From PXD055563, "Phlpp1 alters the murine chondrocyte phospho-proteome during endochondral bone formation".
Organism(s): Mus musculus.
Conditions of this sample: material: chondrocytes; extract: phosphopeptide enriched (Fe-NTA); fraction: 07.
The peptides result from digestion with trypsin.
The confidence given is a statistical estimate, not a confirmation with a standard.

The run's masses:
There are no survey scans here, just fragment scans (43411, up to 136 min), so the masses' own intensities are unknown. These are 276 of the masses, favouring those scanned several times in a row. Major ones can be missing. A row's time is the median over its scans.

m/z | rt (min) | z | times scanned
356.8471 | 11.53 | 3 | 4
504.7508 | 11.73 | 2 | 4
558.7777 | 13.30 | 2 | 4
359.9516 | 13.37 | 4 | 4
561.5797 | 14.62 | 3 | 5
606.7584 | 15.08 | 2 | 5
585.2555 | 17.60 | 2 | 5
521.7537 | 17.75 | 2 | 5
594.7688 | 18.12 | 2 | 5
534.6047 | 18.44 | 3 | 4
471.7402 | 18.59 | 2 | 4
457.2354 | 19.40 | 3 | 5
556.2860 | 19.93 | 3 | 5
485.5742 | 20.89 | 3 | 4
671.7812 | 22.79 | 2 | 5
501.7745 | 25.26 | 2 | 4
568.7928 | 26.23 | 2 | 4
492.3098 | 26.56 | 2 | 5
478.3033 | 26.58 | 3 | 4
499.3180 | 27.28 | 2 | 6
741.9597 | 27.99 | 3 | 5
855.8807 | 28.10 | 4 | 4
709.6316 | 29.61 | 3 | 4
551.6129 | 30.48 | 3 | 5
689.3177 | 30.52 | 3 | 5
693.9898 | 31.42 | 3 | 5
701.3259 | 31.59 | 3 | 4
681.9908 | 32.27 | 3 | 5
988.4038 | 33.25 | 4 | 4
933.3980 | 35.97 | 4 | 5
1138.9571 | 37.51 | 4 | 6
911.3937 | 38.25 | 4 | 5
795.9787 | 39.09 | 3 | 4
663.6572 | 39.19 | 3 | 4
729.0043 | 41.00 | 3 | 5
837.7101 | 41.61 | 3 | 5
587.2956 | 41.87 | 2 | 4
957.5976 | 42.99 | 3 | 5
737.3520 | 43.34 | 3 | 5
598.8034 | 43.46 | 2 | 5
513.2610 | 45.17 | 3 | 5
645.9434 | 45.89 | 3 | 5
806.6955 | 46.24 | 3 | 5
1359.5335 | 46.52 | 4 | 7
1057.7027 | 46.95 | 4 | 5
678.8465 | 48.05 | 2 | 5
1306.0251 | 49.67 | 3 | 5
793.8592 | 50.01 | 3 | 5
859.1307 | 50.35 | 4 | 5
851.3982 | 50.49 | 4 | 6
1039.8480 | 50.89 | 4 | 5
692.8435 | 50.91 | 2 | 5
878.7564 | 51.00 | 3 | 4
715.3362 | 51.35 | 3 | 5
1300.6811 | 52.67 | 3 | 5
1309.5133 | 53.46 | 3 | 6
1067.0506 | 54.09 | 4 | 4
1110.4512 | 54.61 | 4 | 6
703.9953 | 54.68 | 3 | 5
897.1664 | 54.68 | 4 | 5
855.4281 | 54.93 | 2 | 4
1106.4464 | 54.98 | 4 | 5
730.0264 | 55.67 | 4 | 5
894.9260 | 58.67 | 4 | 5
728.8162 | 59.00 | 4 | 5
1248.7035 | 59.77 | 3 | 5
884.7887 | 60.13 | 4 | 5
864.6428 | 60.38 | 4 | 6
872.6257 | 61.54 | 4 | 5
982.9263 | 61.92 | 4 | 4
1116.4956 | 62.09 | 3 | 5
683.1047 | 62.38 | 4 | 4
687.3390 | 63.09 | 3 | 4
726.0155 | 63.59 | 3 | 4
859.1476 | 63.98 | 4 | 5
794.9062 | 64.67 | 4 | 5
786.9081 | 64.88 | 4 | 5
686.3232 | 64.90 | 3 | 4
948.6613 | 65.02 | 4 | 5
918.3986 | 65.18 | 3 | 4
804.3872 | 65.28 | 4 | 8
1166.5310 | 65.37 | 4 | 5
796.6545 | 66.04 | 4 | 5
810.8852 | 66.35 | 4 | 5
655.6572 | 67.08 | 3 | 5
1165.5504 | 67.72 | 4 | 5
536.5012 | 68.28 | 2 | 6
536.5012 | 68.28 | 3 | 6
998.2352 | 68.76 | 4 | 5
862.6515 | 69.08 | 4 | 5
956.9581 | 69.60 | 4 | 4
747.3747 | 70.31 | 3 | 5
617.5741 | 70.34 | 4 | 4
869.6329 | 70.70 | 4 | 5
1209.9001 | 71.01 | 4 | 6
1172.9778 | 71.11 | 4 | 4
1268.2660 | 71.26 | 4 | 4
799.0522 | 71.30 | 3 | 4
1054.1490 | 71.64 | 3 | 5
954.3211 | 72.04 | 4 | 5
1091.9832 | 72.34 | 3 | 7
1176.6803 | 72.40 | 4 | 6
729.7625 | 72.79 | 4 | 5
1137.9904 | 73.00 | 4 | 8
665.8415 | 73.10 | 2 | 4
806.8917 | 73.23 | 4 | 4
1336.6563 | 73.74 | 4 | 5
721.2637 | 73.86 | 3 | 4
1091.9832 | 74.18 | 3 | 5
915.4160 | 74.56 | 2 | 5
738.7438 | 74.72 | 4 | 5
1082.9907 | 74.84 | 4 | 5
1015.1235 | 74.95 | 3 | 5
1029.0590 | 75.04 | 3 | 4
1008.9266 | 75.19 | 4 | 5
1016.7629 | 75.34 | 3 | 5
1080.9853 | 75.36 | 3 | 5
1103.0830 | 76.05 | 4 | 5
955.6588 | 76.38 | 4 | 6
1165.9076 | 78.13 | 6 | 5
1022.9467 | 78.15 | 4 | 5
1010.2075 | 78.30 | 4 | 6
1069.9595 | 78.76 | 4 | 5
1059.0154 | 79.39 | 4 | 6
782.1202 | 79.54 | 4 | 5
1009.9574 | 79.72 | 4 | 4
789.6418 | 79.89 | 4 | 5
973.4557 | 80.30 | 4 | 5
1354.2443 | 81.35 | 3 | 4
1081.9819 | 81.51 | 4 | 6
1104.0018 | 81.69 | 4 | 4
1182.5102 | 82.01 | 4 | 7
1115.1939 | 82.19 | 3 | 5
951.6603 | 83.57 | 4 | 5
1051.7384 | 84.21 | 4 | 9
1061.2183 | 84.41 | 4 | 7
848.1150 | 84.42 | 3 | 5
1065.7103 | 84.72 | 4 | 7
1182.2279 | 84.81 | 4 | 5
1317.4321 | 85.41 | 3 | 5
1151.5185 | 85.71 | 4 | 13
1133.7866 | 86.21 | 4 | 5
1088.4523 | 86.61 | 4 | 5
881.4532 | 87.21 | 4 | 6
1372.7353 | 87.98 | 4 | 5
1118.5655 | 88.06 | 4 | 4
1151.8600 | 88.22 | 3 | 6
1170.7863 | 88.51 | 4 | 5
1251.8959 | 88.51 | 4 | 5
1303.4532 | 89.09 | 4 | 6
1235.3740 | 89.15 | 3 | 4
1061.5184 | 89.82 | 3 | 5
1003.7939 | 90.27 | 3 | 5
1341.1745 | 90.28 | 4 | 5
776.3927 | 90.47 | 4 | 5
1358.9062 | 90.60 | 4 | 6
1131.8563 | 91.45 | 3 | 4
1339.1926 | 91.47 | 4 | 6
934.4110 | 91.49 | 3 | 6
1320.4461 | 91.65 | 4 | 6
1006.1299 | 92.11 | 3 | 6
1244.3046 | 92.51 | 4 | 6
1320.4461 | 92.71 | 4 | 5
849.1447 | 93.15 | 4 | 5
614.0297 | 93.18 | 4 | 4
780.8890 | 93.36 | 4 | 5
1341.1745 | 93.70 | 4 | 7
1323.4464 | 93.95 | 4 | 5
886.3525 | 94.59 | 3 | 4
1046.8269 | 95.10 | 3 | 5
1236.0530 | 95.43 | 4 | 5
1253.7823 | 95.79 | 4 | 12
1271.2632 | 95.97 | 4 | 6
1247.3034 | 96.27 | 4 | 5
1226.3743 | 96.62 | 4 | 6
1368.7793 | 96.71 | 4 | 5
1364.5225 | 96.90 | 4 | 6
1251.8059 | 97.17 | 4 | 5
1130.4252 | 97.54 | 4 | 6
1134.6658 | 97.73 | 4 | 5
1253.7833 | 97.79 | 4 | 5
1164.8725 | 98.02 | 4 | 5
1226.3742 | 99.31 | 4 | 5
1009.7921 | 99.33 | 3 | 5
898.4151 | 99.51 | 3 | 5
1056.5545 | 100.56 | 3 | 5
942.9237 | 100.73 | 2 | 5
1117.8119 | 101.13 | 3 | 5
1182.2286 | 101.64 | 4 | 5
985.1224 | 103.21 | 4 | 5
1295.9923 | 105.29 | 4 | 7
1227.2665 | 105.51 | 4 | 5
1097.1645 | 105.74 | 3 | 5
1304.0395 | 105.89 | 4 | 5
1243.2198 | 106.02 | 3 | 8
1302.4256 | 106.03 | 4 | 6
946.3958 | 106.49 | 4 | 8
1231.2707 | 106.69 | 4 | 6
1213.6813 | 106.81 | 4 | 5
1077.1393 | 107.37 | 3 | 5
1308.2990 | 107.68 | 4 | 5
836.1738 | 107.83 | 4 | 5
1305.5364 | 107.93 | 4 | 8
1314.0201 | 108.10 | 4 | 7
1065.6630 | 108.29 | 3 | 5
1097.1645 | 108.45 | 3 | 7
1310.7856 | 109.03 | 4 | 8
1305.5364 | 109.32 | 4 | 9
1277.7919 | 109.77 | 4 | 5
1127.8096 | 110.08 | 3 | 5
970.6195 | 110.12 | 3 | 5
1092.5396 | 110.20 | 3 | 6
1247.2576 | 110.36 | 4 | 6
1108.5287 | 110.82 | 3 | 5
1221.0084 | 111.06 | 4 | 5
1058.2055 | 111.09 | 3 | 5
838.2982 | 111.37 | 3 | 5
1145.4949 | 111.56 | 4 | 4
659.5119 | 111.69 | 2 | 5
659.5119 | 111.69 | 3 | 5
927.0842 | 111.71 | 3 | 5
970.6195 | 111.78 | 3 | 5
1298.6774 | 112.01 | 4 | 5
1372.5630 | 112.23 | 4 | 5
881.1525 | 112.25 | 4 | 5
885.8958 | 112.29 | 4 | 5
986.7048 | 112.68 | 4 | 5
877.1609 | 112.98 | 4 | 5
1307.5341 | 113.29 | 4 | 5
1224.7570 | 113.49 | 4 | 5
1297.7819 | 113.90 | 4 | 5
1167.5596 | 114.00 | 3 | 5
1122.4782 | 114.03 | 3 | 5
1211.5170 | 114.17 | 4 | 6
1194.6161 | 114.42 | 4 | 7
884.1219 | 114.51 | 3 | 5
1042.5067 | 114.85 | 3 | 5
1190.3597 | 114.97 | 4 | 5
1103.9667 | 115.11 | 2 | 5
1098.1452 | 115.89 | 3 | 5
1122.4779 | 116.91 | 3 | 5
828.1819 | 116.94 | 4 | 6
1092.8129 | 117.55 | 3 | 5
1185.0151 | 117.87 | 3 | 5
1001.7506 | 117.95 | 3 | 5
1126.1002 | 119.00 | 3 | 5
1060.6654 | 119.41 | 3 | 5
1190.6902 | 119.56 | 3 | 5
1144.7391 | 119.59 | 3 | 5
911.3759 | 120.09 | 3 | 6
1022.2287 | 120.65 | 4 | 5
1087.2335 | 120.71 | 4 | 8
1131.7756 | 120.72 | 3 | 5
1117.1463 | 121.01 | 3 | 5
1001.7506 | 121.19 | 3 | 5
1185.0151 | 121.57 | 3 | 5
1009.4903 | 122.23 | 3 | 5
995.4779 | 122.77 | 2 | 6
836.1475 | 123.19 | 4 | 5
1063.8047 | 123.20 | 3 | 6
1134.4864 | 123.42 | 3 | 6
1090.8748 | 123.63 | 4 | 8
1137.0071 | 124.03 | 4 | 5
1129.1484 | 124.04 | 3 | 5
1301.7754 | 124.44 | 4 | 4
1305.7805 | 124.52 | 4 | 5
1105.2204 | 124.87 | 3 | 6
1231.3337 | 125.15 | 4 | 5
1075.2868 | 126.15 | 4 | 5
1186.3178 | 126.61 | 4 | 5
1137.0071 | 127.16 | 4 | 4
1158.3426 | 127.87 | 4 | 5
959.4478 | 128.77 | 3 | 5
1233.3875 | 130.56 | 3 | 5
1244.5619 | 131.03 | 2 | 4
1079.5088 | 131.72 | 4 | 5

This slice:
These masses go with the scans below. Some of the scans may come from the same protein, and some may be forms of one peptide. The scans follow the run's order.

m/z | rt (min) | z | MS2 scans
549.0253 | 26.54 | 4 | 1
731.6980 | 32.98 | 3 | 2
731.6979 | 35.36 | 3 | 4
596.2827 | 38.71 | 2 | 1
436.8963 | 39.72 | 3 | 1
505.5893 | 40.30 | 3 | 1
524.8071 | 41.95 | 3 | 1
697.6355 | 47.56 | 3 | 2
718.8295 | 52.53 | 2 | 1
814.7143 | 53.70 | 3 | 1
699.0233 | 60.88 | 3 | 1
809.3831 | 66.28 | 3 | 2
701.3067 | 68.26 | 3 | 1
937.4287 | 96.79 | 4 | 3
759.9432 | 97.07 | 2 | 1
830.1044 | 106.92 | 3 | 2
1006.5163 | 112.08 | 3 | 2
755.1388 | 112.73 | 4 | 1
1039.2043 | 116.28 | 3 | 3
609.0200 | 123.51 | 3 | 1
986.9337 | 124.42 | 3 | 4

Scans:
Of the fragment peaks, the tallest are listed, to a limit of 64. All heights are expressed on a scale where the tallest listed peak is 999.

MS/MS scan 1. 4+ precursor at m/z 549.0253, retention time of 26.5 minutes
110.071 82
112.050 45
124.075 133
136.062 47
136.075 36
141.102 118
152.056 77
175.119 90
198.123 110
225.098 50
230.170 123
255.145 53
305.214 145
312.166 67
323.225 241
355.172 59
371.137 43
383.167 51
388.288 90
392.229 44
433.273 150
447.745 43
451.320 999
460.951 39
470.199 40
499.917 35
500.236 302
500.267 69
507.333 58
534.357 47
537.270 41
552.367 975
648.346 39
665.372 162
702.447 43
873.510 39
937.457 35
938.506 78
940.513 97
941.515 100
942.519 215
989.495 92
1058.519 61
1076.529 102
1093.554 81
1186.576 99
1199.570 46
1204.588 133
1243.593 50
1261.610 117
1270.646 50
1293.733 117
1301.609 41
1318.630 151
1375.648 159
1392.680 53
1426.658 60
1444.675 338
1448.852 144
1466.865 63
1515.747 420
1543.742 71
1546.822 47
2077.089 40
Interpreted peaks:
y1 +K[+304.2071] 451.320
y2 +T 552.367
b7 989.495
b8 +S 1076.529
b9 +Q 1204.588
b10 +G 1261.610
b11 +G 1318.630
b12 +G 1375.648
y2-H2O 534.357
b8-H2O 1058.519
b9-H2O 1186.576
b10-H2O 1243.593
b11-NH3 1301.609
b13-H3PO4 1444.675
b14-H3PO4 1543.742
internal SH 225.098
imm. H 110.071
whole tag 305.214
Proposed peptide: [+304.2071]-ASSHSSQSQGGGS[+79.9663]VTK[+304.2071] (fairly confident); alternatively [+304.2071]-ASSHSSQS[+79.9663]QGGGSVTK[+304.2071] (doubtful)
Source protein: Prelamin-A/C (Lmna, P48678)

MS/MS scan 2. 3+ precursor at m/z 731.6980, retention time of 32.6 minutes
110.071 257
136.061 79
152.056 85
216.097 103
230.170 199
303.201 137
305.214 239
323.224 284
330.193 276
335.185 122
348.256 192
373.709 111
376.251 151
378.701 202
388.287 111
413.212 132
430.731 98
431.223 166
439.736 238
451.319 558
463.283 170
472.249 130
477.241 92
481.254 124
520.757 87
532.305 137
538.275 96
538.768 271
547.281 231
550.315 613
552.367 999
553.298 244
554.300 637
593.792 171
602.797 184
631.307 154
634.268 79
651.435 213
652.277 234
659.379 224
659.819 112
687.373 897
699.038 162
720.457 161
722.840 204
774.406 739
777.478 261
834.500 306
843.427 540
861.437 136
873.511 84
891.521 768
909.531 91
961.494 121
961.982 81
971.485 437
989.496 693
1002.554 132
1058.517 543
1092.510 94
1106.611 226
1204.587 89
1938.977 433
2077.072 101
Same neutral mass as scan 1, in a different charge state, but 6 min later. Recurring here: that scan's b7, b9, y1 and y2.
Interpreted peaks:
y1 +K[+304.2071] 451.319
y2 +T 552.367
y3 +V 651.435
b1 +[+304.2071]-A 376.251
b2 +S 463.283
b3 +S 550.315
b4 +H 687.373
b5 +S 774.406
b6 +S 861.437
b6++ 431.223
b7 +Q 989.496
b8++ +S 538.768
b9 +Q 1204.587
b9++ 602.797
b10++ +G 631.307
b11++ +G 659.819
y4-H3PO4 720.457
y5-H3PO4 777.478
y6-H3PO4 834.500
y7-H3PO4 891.521
y9-H3PO4 1106.611
b3-H2O 532.305
b4-H2O++ 335.185
b5-H2O++ 378.701
b6-H2O 843.427
b7-H2O 971.485
b8-H2O 1058.517
b9-H2O++ 593.792
b13-H3PO4++ 722.840
a1 348.256
a4 659.379
p-H3PO4+++ 699.038
internal SQ 216.097
imm. H 110.071
whole tag 305.214
Proposed peptide: [+304.2071]-ASSHSSQSQGGGS[+79.9663]VTK[+304.2071] (confident)
Source protein: Prelamin-A/C (Lmna, P48678)

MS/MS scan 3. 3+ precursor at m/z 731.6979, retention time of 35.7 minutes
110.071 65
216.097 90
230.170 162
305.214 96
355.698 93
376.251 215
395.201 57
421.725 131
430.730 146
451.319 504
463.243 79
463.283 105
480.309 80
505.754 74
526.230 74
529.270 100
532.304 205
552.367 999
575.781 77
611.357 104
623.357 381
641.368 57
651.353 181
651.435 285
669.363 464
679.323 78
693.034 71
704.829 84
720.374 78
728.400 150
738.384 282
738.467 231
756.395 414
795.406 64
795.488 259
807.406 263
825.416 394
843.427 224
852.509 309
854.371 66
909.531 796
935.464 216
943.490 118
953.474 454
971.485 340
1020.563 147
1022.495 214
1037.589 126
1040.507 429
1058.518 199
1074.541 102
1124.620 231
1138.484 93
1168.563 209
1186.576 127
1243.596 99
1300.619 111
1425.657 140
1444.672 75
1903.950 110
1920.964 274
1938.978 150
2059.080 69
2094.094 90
The same precursor as scan 2, but 3 min later. A modification may sit on another residue here, which would move the fragments between the two sites. Shared peaks include scan 2's b1, b2, y1, y2 and y3.
Interpreted peaks:
y1 +K[+304.2071] 451.319
y2 +T 552.367
y3 +V 651.435
y4 +S 738.467
y5 +G 795.488
y6 +G 852.509
y7 +G 909.531
y8 +Q 1037.589
y9 +S 1124.620
b1 +[+304.2071]-A 376.251
b2 +S 463.283
b5 +S[+79.9663]HS 854.371
y8-NH3 1020.563
b3-H3PO4 532.304
b4-H3PO4 669.363
b5-H3PO4 756.395
b6-H3PO4 843.427
b7-H3PO4 971.485
b7-H2O++ 526.230
b8-H3PO4 1058.518
b8-H2O 1138.484
b9-H3PO4 1186.576
b10-H3PO4 1243.596
b11-H3PO4 1300.619
b12-H3PO4++ 679.323
b13-H3PO4 1444.672
internal SQ 216.097
imm. H 110.071
whole tag 305.214
Proposed peptide: [+304.2071]-ASS[+79.9663]HSSQSQGGGSVTK[+304.2071] (fairly confident); alternatively [+304.2071]-ASSHS[+79.9663]SQSQGGGSVTK[+304.2071] (doubtful)
Source protein: Prelamin-A/C (Lmna, P48678)

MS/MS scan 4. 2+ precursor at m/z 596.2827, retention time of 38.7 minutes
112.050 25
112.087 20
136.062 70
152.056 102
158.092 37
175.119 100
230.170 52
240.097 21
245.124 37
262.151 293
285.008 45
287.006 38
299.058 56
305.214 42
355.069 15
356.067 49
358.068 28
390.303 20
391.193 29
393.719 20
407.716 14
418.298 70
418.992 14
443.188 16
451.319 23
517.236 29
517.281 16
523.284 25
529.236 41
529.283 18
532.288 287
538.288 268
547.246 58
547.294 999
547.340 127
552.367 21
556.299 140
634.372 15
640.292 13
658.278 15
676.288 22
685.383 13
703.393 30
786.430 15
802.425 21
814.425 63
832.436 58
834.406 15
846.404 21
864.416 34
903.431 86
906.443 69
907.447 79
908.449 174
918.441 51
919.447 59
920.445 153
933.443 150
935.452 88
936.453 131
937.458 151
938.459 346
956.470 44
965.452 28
Interpreted peaks:
y1 +R 175.119
y2 +S 262.151
y3 +E 391.193
b1 +[+304.2071]-L 418.298
b2 +E 547.340
b3 +S 634.372
y1-NH3 158.092
y2-NH3 245.124
y5-H3PO4 547.246
y6-H3PO4 676.288
b4-H3PO4 703.393
b5-H3PO4 832.436
a1 390.303
p-H3PO4++ 547.294
imm. R-NH3 112.087
whole tag 305.214
Proposed peptide: [+304.2071]-LESS[+79.9663]ESR (fairly confident)
Source protein: Prelamin-A/C (Lmna, P48678)

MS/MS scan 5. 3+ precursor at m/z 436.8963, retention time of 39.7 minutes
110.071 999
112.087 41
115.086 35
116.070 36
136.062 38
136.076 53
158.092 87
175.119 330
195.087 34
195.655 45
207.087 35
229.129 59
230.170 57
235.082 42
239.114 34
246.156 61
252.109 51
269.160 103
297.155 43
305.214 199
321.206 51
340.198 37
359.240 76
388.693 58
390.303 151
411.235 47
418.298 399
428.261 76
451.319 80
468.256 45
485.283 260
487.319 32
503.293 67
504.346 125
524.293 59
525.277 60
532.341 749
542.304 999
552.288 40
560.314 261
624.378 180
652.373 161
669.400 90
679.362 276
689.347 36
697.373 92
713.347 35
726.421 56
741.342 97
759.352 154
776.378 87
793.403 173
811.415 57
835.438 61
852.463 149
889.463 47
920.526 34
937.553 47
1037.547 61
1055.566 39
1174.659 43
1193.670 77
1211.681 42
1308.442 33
Interpreted peaks:
y1 +R 175.119
y2 +A 246.156
y3 +L 359.240
b1 +[+304.2071]-I 418.298
b2 +N 532.341
b3 +H 669.400
b4 +G 726.421
y1-NH3 158.092
y2-NH3 229.129
y4-H3PO4 428.261
y5-H3PO4 485.283
y6-H3PO4 542.304
y7-H3PO4 679.362
y8-H3PO4 793.403
b3-NH3 652.373
b6-H3PO4 852.463
a1 390.303
a2 504.346
internal HG 195.087
internal NH 252.109
imm. H 110.071
imm. R-NH3 112.087
whole tag 305.214
Proposed peptide: [+304.2071]-INHGGS[+79.9663]LAR (confident)
Source protein: FRY like transcription coactivator (Fryl, F8VQ05)

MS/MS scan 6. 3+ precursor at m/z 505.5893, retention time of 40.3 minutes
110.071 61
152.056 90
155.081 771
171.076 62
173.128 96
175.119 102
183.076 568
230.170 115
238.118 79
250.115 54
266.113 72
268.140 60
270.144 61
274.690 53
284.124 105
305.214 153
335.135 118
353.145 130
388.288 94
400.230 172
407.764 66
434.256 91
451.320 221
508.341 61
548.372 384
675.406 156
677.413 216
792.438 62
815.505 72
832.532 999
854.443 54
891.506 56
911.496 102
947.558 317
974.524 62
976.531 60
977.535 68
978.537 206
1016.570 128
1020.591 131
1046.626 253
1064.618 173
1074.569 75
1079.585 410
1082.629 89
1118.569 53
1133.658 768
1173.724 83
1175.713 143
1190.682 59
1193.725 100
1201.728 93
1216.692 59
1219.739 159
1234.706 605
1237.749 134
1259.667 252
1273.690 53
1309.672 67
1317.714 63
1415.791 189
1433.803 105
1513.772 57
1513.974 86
Interpreted peaks:
y1 +K[+304.2071] 451.320
y2 +P 548.372
y2++ 274.690
y4 +QR 832.532
y5 +D 947.558
y6 +V 1046.626
y7 +S 1133.658
y8 +T 1234.706
y4-NH3 815.505
y8-H2O 1216.692
b2-H3PO4 183.076
b3-H3PO4 284.124
whole tag 305.214
Proposed peptide: [+42.0106]-S[+79.9663]ATSVDQRPK[+304.2071] (leaning); alternatively [+42.0106]-SATS[+79.9663]VDQRPK[+304.2071] (doubtful); alternatively [+42.0106]-SAT[+79.9663]SVDQRPK[+304.2071] (doubtful)
Source protein: YTH domain-containing family protein 3 (Ythdf3, Q8BYK6)

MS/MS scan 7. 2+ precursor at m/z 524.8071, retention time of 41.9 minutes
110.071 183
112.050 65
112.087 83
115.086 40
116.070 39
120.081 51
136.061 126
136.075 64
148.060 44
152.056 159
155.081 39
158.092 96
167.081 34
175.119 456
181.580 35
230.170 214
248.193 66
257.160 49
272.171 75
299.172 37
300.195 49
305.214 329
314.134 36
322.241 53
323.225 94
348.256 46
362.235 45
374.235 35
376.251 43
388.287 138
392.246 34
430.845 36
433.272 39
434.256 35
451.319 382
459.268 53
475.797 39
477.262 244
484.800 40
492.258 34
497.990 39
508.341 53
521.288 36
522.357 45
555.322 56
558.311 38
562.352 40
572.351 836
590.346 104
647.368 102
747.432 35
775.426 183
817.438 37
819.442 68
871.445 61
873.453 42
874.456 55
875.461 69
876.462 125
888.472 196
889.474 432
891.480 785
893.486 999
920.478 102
Interpreted peaks:
y1 +R 175.119
y4 +GQV 459.268
y5 +I 572.351
b1 +[+304.2071]-G 362.235
b2 +D 477.262
b3 +I 590.346
b4 +G 647.368
b5 +Q 775.426
y1-NH3 158.092
y2-NH3 257.160
y5-NH3 555.322
a3 562.352
a5 747.432
internal IGQ 299.172
imm. R-NH3 112.087
whole tag 305.214
Proposed peptide: [+304.2071]-GDIGQVR (fairly confident)
Source protein: Leucine-rich PPR motif-containing protein, mitochondrial (Lrpprc, Q6PB66)

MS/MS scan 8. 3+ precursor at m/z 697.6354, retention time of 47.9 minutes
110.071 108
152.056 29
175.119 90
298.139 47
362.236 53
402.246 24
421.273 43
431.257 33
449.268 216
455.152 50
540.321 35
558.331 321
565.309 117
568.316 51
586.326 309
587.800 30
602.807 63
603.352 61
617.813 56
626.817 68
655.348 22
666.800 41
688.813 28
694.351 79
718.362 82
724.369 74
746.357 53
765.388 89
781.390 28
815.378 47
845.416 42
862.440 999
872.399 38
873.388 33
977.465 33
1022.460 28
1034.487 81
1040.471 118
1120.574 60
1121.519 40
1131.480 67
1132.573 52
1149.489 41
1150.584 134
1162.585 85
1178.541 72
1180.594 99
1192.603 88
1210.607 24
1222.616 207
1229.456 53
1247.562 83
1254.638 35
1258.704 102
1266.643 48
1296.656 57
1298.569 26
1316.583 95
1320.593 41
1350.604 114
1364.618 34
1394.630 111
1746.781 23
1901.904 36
Interpreted peaks:
y1 +R 175.119
y3 +NL 402.246
y4 +Y 565.309
y5 +E 694.351
y6 +A 765.388
y7 +P 862.440
y8 +D 977.465
y9 +G 1034.487
y10 +S 1121.519
y11 +G 1178.541
b1 +[+304.2071]-G 362.236
b2 +S 449.268
b3 +H 586.326
b4 +C[+57.0215] 746.357
b9 1229.456
y7-NH3 845.416
y12-H3PO4 1247.562
b2-H2O 431.257
b3-H2O 568.316
b5-H3PO4 815.378
b6-H3PO4 872.399
b9-H3PO4 1131.480
a2 421.273
a3 558.331
a4 718.362
internal PAE 298.139
imm. H 110.071
Proposed peptide: [+304.2071]-GSHC[+57.0215]S[+79.9663]GSGDPAEYNLR (confident)
Source protein: Prelamin-A/C (Lmna, P48678)

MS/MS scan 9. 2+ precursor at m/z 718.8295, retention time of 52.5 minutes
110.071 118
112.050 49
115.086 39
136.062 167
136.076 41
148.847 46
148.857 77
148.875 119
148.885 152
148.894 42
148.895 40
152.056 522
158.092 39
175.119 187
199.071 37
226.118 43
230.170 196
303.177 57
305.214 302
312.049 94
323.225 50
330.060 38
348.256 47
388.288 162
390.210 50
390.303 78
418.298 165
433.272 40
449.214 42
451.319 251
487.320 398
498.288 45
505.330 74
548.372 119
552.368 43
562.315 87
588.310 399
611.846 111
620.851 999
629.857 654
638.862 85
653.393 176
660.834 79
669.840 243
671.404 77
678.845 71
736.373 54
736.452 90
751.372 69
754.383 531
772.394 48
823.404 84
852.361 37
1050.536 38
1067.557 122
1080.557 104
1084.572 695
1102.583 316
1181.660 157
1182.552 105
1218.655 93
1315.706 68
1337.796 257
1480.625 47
Interpreted peaks:
y1 +R 175.119
y2 +Q 303.177
y3 +S 390.210
y5 +PT 588.310
y7 +PS[+79.9663] 852.361
b1 +[+304.2071]-L 418.298
y1-NH3 158.092
y7-H3PO4 754.383
b2-H3PO4 487.320
b4-H3PO4 751.372
a1 390.303
p-H3PO4++ 669.840
whole tag 305.214
Proposed peptide: [+304.2071]-LS[+79.9663]PS[+79.9663]PTSQR (confident)
Source protein: Prelamin-A/C (Lmna, P48678)

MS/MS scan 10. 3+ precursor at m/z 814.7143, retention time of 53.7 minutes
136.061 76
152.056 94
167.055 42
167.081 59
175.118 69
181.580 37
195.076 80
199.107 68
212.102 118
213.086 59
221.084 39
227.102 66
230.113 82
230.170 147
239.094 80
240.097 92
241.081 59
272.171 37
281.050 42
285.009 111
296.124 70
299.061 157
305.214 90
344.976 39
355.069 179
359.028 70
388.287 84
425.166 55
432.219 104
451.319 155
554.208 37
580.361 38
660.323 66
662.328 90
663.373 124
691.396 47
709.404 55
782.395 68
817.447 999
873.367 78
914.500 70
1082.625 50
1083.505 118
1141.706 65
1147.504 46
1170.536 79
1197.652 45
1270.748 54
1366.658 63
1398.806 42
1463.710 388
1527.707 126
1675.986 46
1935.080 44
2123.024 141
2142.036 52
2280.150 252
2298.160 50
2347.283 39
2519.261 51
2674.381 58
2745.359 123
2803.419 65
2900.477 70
Interpreted peaks:
y1 +R 175.118
y3 +QE 432.219
y9 1147.504
y13 1527.707
b3 +[+304.2071]-SRD 663.373
y7-CH4SO 873.367
y9-CH4SO 1083.505
y10-CH4SO 1170.536
y12-CH4SO 1366.658
y13-CH4SO 1463.710
b5-H3PO4 817.447
b6-H3PO4 914.500
b9-H3PO4 1197.652
whole tag 305.214
Proposed peptide: [+304.2071]-SRDAT[+79.9663]PPVSPINM[+15.9949]EDQER (fairly confident); alternatively [+304.2071]-SRDATPPVS[+79.9663]PINM[+15.9949]EDQER (doubtful)
Source protein: Transcription factor JunB (Junb, P09450)

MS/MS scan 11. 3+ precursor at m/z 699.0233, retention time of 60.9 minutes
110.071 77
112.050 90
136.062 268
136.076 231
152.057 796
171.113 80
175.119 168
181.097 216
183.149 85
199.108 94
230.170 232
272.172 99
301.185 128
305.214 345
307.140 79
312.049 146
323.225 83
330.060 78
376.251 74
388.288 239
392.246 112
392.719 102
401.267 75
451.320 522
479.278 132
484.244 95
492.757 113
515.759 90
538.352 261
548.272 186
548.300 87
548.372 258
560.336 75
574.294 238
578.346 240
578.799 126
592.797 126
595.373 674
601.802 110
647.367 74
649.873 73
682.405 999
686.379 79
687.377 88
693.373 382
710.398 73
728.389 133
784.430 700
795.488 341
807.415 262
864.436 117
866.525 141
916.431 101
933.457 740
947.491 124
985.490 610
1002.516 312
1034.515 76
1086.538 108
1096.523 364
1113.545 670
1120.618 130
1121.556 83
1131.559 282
Interpreted peaks:
y1 +K[+304.2071] 451.320
y2 +S 538.352
y3 +G 595.373
y4 +S 682.405
y5 +L 795.488
y6 +A 866.525
b1 +[+304.2071]-S 392.246
b2 +S 479.278
b3 +V 578.346
b4 +D 693.373
b5 +N 807.415
b6 +G 864.436
b3-H2O 560.336
b7-H3PO4 933.457
b9-H3PO4 1131.559
whole tag 305.214
Proposed peptide: [+304.2071]-SSVDNGS[+79.9663]PTALSGSK[+304.2071] (confident)
Source protein: Rho GTPase-activating protein 24 (Arhgap24, Q8C4V1)

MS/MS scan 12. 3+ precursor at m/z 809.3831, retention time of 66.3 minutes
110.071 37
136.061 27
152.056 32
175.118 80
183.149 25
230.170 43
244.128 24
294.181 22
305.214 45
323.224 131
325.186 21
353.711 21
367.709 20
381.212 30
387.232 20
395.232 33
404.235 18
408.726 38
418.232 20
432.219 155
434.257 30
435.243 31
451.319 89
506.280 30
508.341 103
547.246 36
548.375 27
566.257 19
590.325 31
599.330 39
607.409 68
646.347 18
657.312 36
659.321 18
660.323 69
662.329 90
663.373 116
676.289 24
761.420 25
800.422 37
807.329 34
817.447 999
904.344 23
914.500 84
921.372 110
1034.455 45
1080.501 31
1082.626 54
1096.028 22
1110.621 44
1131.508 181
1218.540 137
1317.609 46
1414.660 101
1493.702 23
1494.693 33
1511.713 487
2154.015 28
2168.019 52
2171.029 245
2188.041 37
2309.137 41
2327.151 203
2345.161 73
Relative to scan 10, the neutral mass is about 15.99 Da lighter. Shared peaks include that scan's b3, y1 and y3. Moved by the same mass: scan 10's y9 to 1131.508, y13 to 1511.713.
Interpreted peaks:
y1 +R 175.118
y3 +QE 432.219
y4 +D 547.246
y5 +E 676.289
y6 +M 807.329
y7 +N 921.372
y8 +I 1034.455
y9 +P 1131.508
y9++ 566.257
y10 +S 1218.540
y11 +V 1317.609
y12 +P 1414.660
y13 +P 1511.713
b3 +[+304.2071]-SRD 663.373
b4++ +A 367.709
y7-NH3 904.344
y13-H2O 1493.702
y13-NH3 1494.693
b3-NH3 646.347
b5-H3PO4 817.447
b6-H3PO4 914.500
b7-H3PO4++ 506.280
b8-H3PO4 1110.621
b9-H3PO4++ 599.330
b12-H3PO4++ 761.420
internal PPV 294.181
internal PIN 325.186
internal PPVS 381.212
whole tag 305.214
Proposed peptide: [+304.2071]-SRDAT[+79.9663]PPVSPINMEDQER (confident)
Source protein: Transcription factor JunB (Junb, P09450)

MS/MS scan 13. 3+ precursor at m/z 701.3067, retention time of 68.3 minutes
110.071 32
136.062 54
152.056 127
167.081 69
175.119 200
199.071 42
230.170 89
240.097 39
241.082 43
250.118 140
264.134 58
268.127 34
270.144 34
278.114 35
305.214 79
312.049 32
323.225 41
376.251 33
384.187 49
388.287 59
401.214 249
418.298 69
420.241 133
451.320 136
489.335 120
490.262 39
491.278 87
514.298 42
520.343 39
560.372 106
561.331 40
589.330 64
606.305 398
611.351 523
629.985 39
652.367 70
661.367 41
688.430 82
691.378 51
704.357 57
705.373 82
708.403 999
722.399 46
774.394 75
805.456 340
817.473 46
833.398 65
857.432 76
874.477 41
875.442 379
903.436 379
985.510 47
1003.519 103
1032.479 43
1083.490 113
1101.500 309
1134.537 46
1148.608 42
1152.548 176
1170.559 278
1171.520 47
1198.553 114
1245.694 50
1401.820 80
Interpreted peaks:
y1 +R 175.119
y3 +PE 401.214
y4 +L 514.298
y5 +P 611.351
y6 +P 708.403
y7 +P 805.456
y9 +ES[+79.9663] 1101.500
b1 +[+304.2071]-D 420.241
b2 +A 491.278
b3 +D 606.305
b4 +V 705.373
y3-NH3 384.187
y6-NH3 691.378
y8-H3PO4 874.477
y9-H3PO4 1003.519
y9-H2O 1083.490
b5-H3PO4 774.394
b6-H3PO4 903.436
b7-H3PO4 1032.479
whole tag 305.214
Proposed peptide: [+304.2071]-DADVS[+79.9663]EES[+79.9663]PPPLPER (confident)
Source protein: Tyrosine-protein phosphatase non-receptor type 12 (Ptpn12, P35831)

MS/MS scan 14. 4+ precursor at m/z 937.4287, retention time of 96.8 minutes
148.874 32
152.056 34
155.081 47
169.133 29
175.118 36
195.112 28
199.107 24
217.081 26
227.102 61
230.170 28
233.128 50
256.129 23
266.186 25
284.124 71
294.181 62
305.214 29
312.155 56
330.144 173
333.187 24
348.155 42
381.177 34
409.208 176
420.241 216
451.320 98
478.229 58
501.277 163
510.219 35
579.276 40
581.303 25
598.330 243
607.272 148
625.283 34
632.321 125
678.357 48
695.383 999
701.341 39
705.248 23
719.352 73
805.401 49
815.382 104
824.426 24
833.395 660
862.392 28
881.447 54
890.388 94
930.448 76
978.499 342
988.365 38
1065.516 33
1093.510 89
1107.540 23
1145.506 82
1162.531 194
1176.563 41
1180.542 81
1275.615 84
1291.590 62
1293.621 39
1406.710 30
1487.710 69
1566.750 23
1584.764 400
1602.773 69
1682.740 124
Interpreted peaks:
y1 +R 175.118
y3 +SA 333.187
y5 +PA 501.277
y6 +P 598.330
y7 +P 695.383
y8 +E 824.426
y9 +G 881.447
y10 +P 978.499
y11 +E 1107.540
y16 1682.740
b1 +[+304.2071]-D 420.241
b3 +PD 632.321
b4 +S 719.352
b5 +N 833.395
b6 +P 930.448
b7 +Y 1093.510
b8 +S 1180.542
b9 +L 1293.621
b10 +L 1406.710
y6-NH3 581.303
y7-NH3 678.357
y12-H3PO4 1176.563
y13-H3PO4 1291.590
y15-H3PO4 1487.710
y16-H3PO4 1584.764
b4-H2O 701.341
b5-H2O 815.382
b8-H2O 1162.531
b9-H2O 1275.615
a5 805.401
a7 1065.516
internal PG 155.081
internal PP 195.112
internal EP-CO 199.107
internal DT 217.081
internal EP 227.102
internal PAS 256.129
internal EPG 284.124
internal PPV 294.181
internal PVD 312.155
internal PYS-H2O 330.144
internal PYS 348.155
internal PGEP 381.177
internal PPVD 409.208
internal PGEPP 478.229
internal PPVDS[+79.9663]E 705.248
whole tag 305.214
Proposed peptide: [+304.2071]-DPDSNPYSLLDTSEPEPPVDS[+79.9663]EPGEPPPASAR (confident)
Source protein: RNA-binding protein FXR2 (Fxr2, Q9WVR4)

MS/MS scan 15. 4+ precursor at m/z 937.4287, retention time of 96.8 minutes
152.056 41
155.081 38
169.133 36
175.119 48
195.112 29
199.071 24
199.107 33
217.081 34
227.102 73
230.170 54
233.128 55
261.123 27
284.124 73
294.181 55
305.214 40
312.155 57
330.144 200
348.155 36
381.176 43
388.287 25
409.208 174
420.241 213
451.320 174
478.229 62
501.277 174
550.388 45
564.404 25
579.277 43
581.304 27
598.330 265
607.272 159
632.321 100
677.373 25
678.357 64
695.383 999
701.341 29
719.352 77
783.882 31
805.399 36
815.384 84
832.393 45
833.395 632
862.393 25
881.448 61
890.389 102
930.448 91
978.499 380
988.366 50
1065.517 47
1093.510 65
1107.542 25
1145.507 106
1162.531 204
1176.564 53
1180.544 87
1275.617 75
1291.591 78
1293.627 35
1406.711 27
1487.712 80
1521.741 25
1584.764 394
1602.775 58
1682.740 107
Same precursor as scan 14 and at about the same time. The peaks in common include that scan's y1, y5, y6, y7, y9, y10, y11 and y16.
Interpreted peaks:
y1 +R 175.119
y5 501.277
y6 +P 598.330
y7 +P 695.383
y9 +GE 881.448
y10 +P 978.499
y11 +E 1107.542
y16 1682.740
b1 +[+304.2071]-D 420.241
b3 +PD 632.321
b4 +S 719.352
b5 +N 833.395
b6 +P 930.448
b7 +Y 1093.510
b8 +S 1180.544
b9 +L 1293.627
b10 +L 1406.711
b11 +D 1521.741
y6-NH3 581.304
y7-H2O 677.373
y7-NH3 678.357
y12-H3PO4 1176.564
y13-H3PO4 1291.591
y15-H3PO4 1487.712
y16-H3PO4 1584.764
b4-H2O 701.341
b5-H2O 815.384
b8-H2O 1162.531
b9-H2O 1275.617
a5 805.399
a7 1065.517
internal PG 155.081
internal PP 195.112
internal DT-H2O 199.071
internal EP-CO 199.107
internal DT 217.081
internal EP 227.102
internal PY-CO 233.128
internal PY 261.123
internal EPG 284.124
internal PPV 294.181
internal PVD 312.155
internal PYS-H2O 330.144
internal PYS 348.155
internal PGEP 381.176
internal PPVD 409.208
internal PGEPP 478.229
whole tag 305.214
Proposed peptide: [+304.2071]-DPDSNPYSLLDTSEPEPPVDS[+79.9663]EPGEPPPASAR (confident)
Source protein: RNA-binding protein FXR2 (Fxr2, Q9WVR4)

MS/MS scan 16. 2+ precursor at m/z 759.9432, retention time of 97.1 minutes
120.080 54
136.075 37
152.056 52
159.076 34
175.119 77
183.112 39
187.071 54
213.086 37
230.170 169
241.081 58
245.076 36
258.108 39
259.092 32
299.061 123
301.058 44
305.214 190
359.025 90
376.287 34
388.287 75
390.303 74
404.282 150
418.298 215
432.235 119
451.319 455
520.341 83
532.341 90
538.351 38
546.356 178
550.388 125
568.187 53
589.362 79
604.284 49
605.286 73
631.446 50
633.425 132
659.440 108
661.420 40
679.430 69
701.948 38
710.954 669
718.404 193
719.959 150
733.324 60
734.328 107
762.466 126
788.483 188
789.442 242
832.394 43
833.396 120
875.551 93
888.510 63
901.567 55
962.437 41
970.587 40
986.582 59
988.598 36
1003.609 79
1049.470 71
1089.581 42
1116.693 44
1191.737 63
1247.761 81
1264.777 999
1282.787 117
Interpreted peaks:
y1 +K[+304.2071] 451.319
b1 +[+304.2071]-L 418.298
b2 +Q 546.356
b3 +L 659.440
b4 +E 788.483
b5 +L 901.567
y2-H3PO4 520.341
y3-H3PO4 633.425
y4-H3PO4 762.466
y5-H3PO4 875.551
y6-H3PO4 1003.609
b6-H3PO4 970.587
a1 390.303
a3 631.446
p-H3PO4++ 710.954
whole tag 305.214
Proposed peptide: [+304.2071]-LQLELS[+79.9663]K[+304.2071] (fairly confident)
Source protein: Prelamin-A/C (Lmna, P48678)

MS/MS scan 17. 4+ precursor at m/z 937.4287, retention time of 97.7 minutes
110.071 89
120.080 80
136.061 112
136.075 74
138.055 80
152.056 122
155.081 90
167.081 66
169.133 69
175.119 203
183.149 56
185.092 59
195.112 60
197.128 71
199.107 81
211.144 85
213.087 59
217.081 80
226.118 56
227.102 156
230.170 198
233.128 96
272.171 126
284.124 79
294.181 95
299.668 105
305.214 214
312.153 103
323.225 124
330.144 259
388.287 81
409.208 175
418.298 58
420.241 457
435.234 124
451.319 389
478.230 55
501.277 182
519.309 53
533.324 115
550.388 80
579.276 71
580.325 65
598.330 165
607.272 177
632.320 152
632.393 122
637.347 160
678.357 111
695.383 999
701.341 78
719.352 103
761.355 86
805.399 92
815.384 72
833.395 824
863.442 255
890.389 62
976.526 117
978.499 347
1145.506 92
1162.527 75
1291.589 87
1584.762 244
Same precursor as scan 14. The peaks in common include scan 14's b3, b4, b5, y1, y5, y6, y7 and y10.
Interpreted peaks:
y1 +R 175.119
y5 501.277
y6 +P 598.330
y6++ 299.668
y7 +P 695.383
y10 +PGE 978.499
b1 +[+304.2071]-D 420.241
b3 +PD 632.320
b4 +S 719.352
b5 +N 833.395
y6-H2O 580.325
y7-NH3 678.357
y9-H2O 863.442
y13-H3PO4 1291.589
y16-H3PO4 1584.762
b4-H2O 701.341
b5-H2O 815.384
b8-H2O 1162.527
a5 805.399
internal PG 155.081
internal PV-CO 169.133
internal PD-CO 185.092
internal PP 195.112
internal PV 197.128
internal EP-CO 199.107
internal PD 213.087
internal DT 217.081
internal EP 227.102
internal EPG 284.124
internal PPV 294.181
internal PVD 312.153
internal PPVD 409.208
internal PGEPP 478.230
imm. Y 136.075
whole tag 305.214
Proposed peptide: [+304.2071]-DPDSNPYSLLDTSEPEPPVDS[+79.9663]EPGEPPPASAR (leaning); alternatively [+304.2071]-DPDSNPYS[+79.9663]LLDTSEPEPPVDSEPGEPPPASAR (doubtful)
Source protein: RNA-binding protein FXR2 (Fxr2, Q9WVR4)

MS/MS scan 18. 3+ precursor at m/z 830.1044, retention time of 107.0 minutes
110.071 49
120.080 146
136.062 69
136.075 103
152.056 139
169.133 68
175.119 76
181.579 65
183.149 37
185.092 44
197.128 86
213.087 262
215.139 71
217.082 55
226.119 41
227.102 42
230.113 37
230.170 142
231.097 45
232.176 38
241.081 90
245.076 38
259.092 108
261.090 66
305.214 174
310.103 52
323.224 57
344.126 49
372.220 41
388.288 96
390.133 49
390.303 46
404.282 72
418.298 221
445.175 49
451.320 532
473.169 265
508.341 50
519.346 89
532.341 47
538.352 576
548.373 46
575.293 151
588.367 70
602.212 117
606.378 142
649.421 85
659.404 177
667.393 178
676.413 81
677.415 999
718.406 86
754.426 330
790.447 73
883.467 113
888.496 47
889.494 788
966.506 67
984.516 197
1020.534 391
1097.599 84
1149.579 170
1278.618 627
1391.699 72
Interpreted peaks:
y1 +K[+304.2071] 451.320
y2 +S 538.352
y3 +E 667.393
y4 +S 754.426
y5 +E 883.467
y6 +T 984.516
y7 +L 1097.599
b1 +[+304.2071]-I 418.298
b2 +T 519.346
b3 +S 606.378
b4 +A 677.415
b6 +PD 889.494
b7 +M 1020.534
b8 +E 1149.579
b9 +E 1278.618
b10 +I 1391.699
y6-H2O 966.506
b3-H2O 588.367
b4-H2O 659.404
a1 390.303
a4 649.421
internal PD-CO 185.092
internal LT-H2O 197.128
internal PD 213.087
internal LT 215.139
internal ES 217.082
internal TE 231.097
internal EE-H2O 241.081
internal EE 259.092
internal ME 261.090
internal PDM 344.126
internal MEE 390.133
internal PDME 473.169
internal PDMEE 602.212
whole tag 305.214
Proposed peptide: [+304.2071]-ITSAPDMEEILTESESK[+304.2071] (confident)
Source protein: Translin-associated protein X (Tsnax, Q9QZE7)

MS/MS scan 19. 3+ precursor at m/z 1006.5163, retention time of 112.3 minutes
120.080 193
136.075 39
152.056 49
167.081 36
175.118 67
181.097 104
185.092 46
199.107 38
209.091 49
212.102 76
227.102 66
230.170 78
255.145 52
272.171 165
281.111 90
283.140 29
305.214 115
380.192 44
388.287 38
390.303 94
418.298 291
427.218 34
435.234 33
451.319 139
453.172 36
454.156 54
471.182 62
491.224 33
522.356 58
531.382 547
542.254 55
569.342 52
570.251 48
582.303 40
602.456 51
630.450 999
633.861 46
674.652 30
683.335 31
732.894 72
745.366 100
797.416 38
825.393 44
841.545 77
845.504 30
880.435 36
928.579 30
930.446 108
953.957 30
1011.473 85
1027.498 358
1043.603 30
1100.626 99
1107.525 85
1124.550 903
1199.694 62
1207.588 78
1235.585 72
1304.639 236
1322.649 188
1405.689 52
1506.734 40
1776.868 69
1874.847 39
Interpreted peaks:
y1 +R 175.118
y2 +P 272.171
y3 +Y 435.234
y4 +F 582.303
y5 +Y 745.366
y7 +GQ 930.446
y8 +P 1027.498
y9 +P 1124.550
y11 +PT 1322.649
b1 +[+304.2071]-L 418.298
b2 +I 531.382
b3 +V 630.450
b5 +PN 841.545
b6 +S 928.579
b7 +N[+0.9840] 1043.603
b8 +G 1100.626
b9 +V 1199.694
y2-NH3 255.145
y4-NH3++ 283.140
y9-NH3 1107.525
y10-H2O 1207.588
y11-H2O 1304.639
y12-H2O 1405.689
y13-H2O 1506.734
a1 390.303
a3 602.456
internal TP-H2O 181.097
internal TP 199.107
internal PN 212.102
internal PPGQ 380.192
internal PNSN[+0.9840]G 471.182
internal PNSN[+0.9840]GV 570.251
imm. F 120.080
imm. Y 136.075
whole tag 305.214
Proposed peptide: [+304.2071]-LIVPNSN[+0.9840]GVIT[+79.9663]TTPTPPGQYFYPR (fairly confident)
Source protein: Transcription factor JunB (Junb, P09450)

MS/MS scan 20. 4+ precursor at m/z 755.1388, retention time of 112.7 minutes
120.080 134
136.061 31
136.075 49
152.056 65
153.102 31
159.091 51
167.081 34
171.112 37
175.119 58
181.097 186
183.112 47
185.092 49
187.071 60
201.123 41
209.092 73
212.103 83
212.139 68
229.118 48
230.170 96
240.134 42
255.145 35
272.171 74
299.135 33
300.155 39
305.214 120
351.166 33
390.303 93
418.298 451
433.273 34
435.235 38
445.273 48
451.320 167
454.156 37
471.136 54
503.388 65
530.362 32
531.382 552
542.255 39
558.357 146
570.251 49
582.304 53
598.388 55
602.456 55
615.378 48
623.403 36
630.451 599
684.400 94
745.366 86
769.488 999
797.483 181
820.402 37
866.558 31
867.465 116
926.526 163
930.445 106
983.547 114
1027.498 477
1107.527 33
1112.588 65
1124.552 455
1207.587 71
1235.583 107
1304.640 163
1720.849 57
Same neutral mass as scan 19, at another charge and at about the same time. A modification may sit on another residue here, which would move the fragments between the two sites. Shared peaks include that scan's y1, y2, y3, y4, y5, y7, y8 and y9.
Interpreted peaks:
y1 +R 175.119
y2 +P 272.171
y3 +Y 435.235
y4 +F 582.304
y5 +Y 745.366
y7 +GQ 930.445
y8 +P 1027.498
y9 +P 1124.552
b1 +[+304.2071]-L 418.298
b2 +I 531.382
b3 +V 630.451
y2-NH3 255.145
y9-NH3 1107.527
y10-H3PO4 1207.587
y11-H3PO4 1304.640
a1 390.303
a2 503.388
a3 602.456
internal PN 212.103
internal PNS 299.135
internal TTP 300.155
internal PNSN[+0.9840]GV 570.251
imm. F 120.080
imm. Y 136.075
whole tag 305.214
Proposed peptide: [+304.2071]-LIVPNSN[+0.9840]GVITTTPT[+79.9663]PPGQYFYPR (leaning); alternatively [+304.2071]-LIVPN[+0.9840]SNGVITTTPT[+79.9663]PPGQYFYPR (doubtful)
Source protein: Transcription factor JunB (Junb, P09450)

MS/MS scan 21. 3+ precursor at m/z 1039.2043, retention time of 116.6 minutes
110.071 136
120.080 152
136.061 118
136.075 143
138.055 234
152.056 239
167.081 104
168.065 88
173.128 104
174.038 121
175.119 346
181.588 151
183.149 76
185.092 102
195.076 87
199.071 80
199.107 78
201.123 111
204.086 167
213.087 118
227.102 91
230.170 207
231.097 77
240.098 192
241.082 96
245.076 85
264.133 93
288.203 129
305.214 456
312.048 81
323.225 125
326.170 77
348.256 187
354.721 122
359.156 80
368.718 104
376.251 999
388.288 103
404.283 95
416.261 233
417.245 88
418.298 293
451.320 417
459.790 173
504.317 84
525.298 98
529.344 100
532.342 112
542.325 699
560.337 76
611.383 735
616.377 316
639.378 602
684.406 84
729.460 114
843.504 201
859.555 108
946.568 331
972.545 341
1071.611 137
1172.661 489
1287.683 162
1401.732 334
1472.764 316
Interpreted peaks:
y1 +R 175.119
y2 +L 288.203
y3 +Q 416.261
y4 +I 529.344
y5 +S 616.377
y6 +L 729.460
y7 +N 843.504
y8 +E 972.545
y9 +V 1071.611
y10 +T 1172.661
y11 +D 1287.683
y12 +N 1401.732
y13 +A 1472.764
b1 +[+304.2071]-A 376.251
b3-H3PO4 542.325
b4-H3PO4 639.378
b7-H3PO4 946.568
a1 348.256
internal TV-CO 173.128
internal TV 201.123
internal TE-H2O 213.087
internal TE 231.097
internal TEQ 359.156
whole tag 305.214
Proposed peptide: [+304.2071]-APS[+79.9663]PPPLLTEQQANDTVENLSIQLR (confident)
Source protein: Disks large homolog 5 (Dlg5, E9Q9R9)

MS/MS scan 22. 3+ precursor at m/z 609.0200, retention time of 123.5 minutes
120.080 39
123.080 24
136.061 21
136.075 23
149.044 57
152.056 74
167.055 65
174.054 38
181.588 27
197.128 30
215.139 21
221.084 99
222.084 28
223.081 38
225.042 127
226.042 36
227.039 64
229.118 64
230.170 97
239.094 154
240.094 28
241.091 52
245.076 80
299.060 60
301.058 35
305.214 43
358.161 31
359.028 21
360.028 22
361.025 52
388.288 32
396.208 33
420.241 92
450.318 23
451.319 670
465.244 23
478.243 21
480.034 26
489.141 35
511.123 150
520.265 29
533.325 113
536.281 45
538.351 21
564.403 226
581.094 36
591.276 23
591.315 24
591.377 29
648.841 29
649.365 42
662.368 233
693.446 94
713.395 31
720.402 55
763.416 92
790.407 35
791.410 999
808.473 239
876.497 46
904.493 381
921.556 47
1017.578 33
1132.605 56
Interpreted peaks:
y1 +K[+304.2071] 451.319
y2 +L 564.403
y3 +E 693.446
y4 +D 808.473
y5 +I 921.556
b1 +[+304.2071]-D 420.241
b2 +I 533.325
b3 +E 662.368
b4 +E 791.410
b5 +I 904.493
b6 +I 1017.578
b7 +D 1132.605
a4 763.416
a5 876.497
internal ID 229.118
internal DE 245.076
internal IDE 358.161
whole tag 305.214
Proposed peptide: [+304.2071]-DIEEIIDELK[+304.2071] (confident)
Source protein: NADH dehydrogenase [ubiquinone] flavoprotein 2, mitochondrial (Ndufv2, Q9D6J6)

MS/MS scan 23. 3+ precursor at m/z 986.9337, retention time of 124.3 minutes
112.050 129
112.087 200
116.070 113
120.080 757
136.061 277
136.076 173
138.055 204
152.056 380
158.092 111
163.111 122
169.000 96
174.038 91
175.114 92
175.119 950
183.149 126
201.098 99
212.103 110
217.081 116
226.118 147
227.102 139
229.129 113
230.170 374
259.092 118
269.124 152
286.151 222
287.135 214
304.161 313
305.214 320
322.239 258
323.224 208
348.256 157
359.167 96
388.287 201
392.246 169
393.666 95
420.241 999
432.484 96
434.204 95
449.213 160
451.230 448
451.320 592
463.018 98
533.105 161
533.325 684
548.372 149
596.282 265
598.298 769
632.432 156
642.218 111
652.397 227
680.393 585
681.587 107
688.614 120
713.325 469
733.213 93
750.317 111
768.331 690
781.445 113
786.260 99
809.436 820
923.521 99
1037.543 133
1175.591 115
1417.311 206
Interpreted peaks: no ion series assigned
Proposed peptide: unassigned

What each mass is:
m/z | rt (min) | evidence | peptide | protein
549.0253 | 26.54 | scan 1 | [+304.2071]-ASSHSSQSQGGGS[+79.9663]VTK[+304.2071] (site uncertain) | Lmna
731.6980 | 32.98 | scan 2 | [+304.2071]-ASSHSSQSQGGGS[+79.9663]VTK[+304.2071] | Lmna
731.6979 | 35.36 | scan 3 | [+304.2071]-ASS[+79.9663]HSSQSQGGGSVTK[+304.2071] (site uncertain) | Lmna
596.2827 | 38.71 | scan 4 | [+304.2071]-LESS[+79.9663]ESR | Lmna
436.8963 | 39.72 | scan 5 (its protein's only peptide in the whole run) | [+304.2071]-INHGGS[+79.9663]LAR | Fryl (rests on one peptide)
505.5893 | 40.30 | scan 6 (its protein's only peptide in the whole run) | [+42.0106]-S[+79.9663]ATSVDQRPK[+304.2071] (site uncertain) | Ythdf3 (rests on one peptide)
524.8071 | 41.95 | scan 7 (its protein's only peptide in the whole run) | [+304.2071]-GDIGQVR | Lrpprc (rests on one peptide)
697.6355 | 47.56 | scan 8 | [+304.2071]-GSHC[+57.0215]S[+79.9663]GSGDPAEYNLR | Lmna
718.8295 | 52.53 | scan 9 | [+304.2071]-LS[+79.9663]PS[+79.9663]PTSQR | Lmna
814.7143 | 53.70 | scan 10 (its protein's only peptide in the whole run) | [+304.2071]-SRDAT[+79.9663]PPVSPINM[+15.9949]EDQER (site uncertain) | Junb (rests on one peptide)
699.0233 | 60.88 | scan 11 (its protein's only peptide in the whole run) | [+304.2071]-SSVDNGS[+79.9663]PTALSGSK[+304.2071] | Arhgap24 (rests on one peptide)
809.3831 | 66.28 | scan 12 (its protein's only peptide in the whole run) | [+304.2071]-SRDAT[+79.9663]PPVSPINMEDQER | Junb (rests on one peptide)
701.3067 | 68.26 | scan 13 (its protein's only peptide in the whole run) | [+304.2071]-DADVS[+79.9663]EES[+79.9663]PPPLPER | Ptpn12 (rests on one peptide)
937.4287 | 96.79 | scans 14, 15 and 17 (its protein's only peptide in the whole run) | [+304.2071]-DPDSNPYSLLDTSEPEPPVDS[+79.9663]EPGEPPPASAR | Fxr2 (rests on one peptide)
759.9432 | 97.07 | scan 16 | [+304.2071]-LQLELS[+79.9663]K[+304.2071] | Lmna
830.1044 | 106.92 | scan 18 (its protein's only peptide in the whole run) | [+304.2071]-ITSAPDMEEILTESESK[+304.2071] | Tsnax (rests on one peptide)
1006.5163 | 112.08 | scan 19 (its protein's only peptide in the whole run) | [+304.2071]-LIVPNSN[+0.9840]GVIT[+79.9663]TTPTPPGQYFYPR | Junb (rests on one peptide)
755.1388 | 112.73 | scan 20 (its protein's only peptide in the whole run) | [+304.2071]-LIVPNSN[+0.9840]GVITTTPT[+79.9663]PPGQYFYPR (uncertain) | Junb (rests on one peptide)
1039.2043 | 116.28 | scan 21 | [+304.2071]-APS[+79.9663]PPPLLTEQQANDTVENLSIQLR | Dlg5
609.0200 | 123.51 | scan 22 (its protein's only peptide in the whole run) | [+304.2071]-DIEEIIDELK[+304.2071] | Ndufv2 (rests on one peptide)
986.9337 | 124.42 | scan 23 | unknown | -

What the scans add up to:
- Scans 1, 2, 3, 4, 8, 9 and 16: 5 peptides of Prelamin-A/C (Lmna, P48678). These scans cover residues 102-108, 389-397, 402-417, 421-427 and 569-584 of its 665 residues.
- Scans 10, 12, 19 and 20: 2 peptides of Transcription factor JunB (Junb, P09450). These scans cover residues 90-113 and 248-265 of its 344 residues.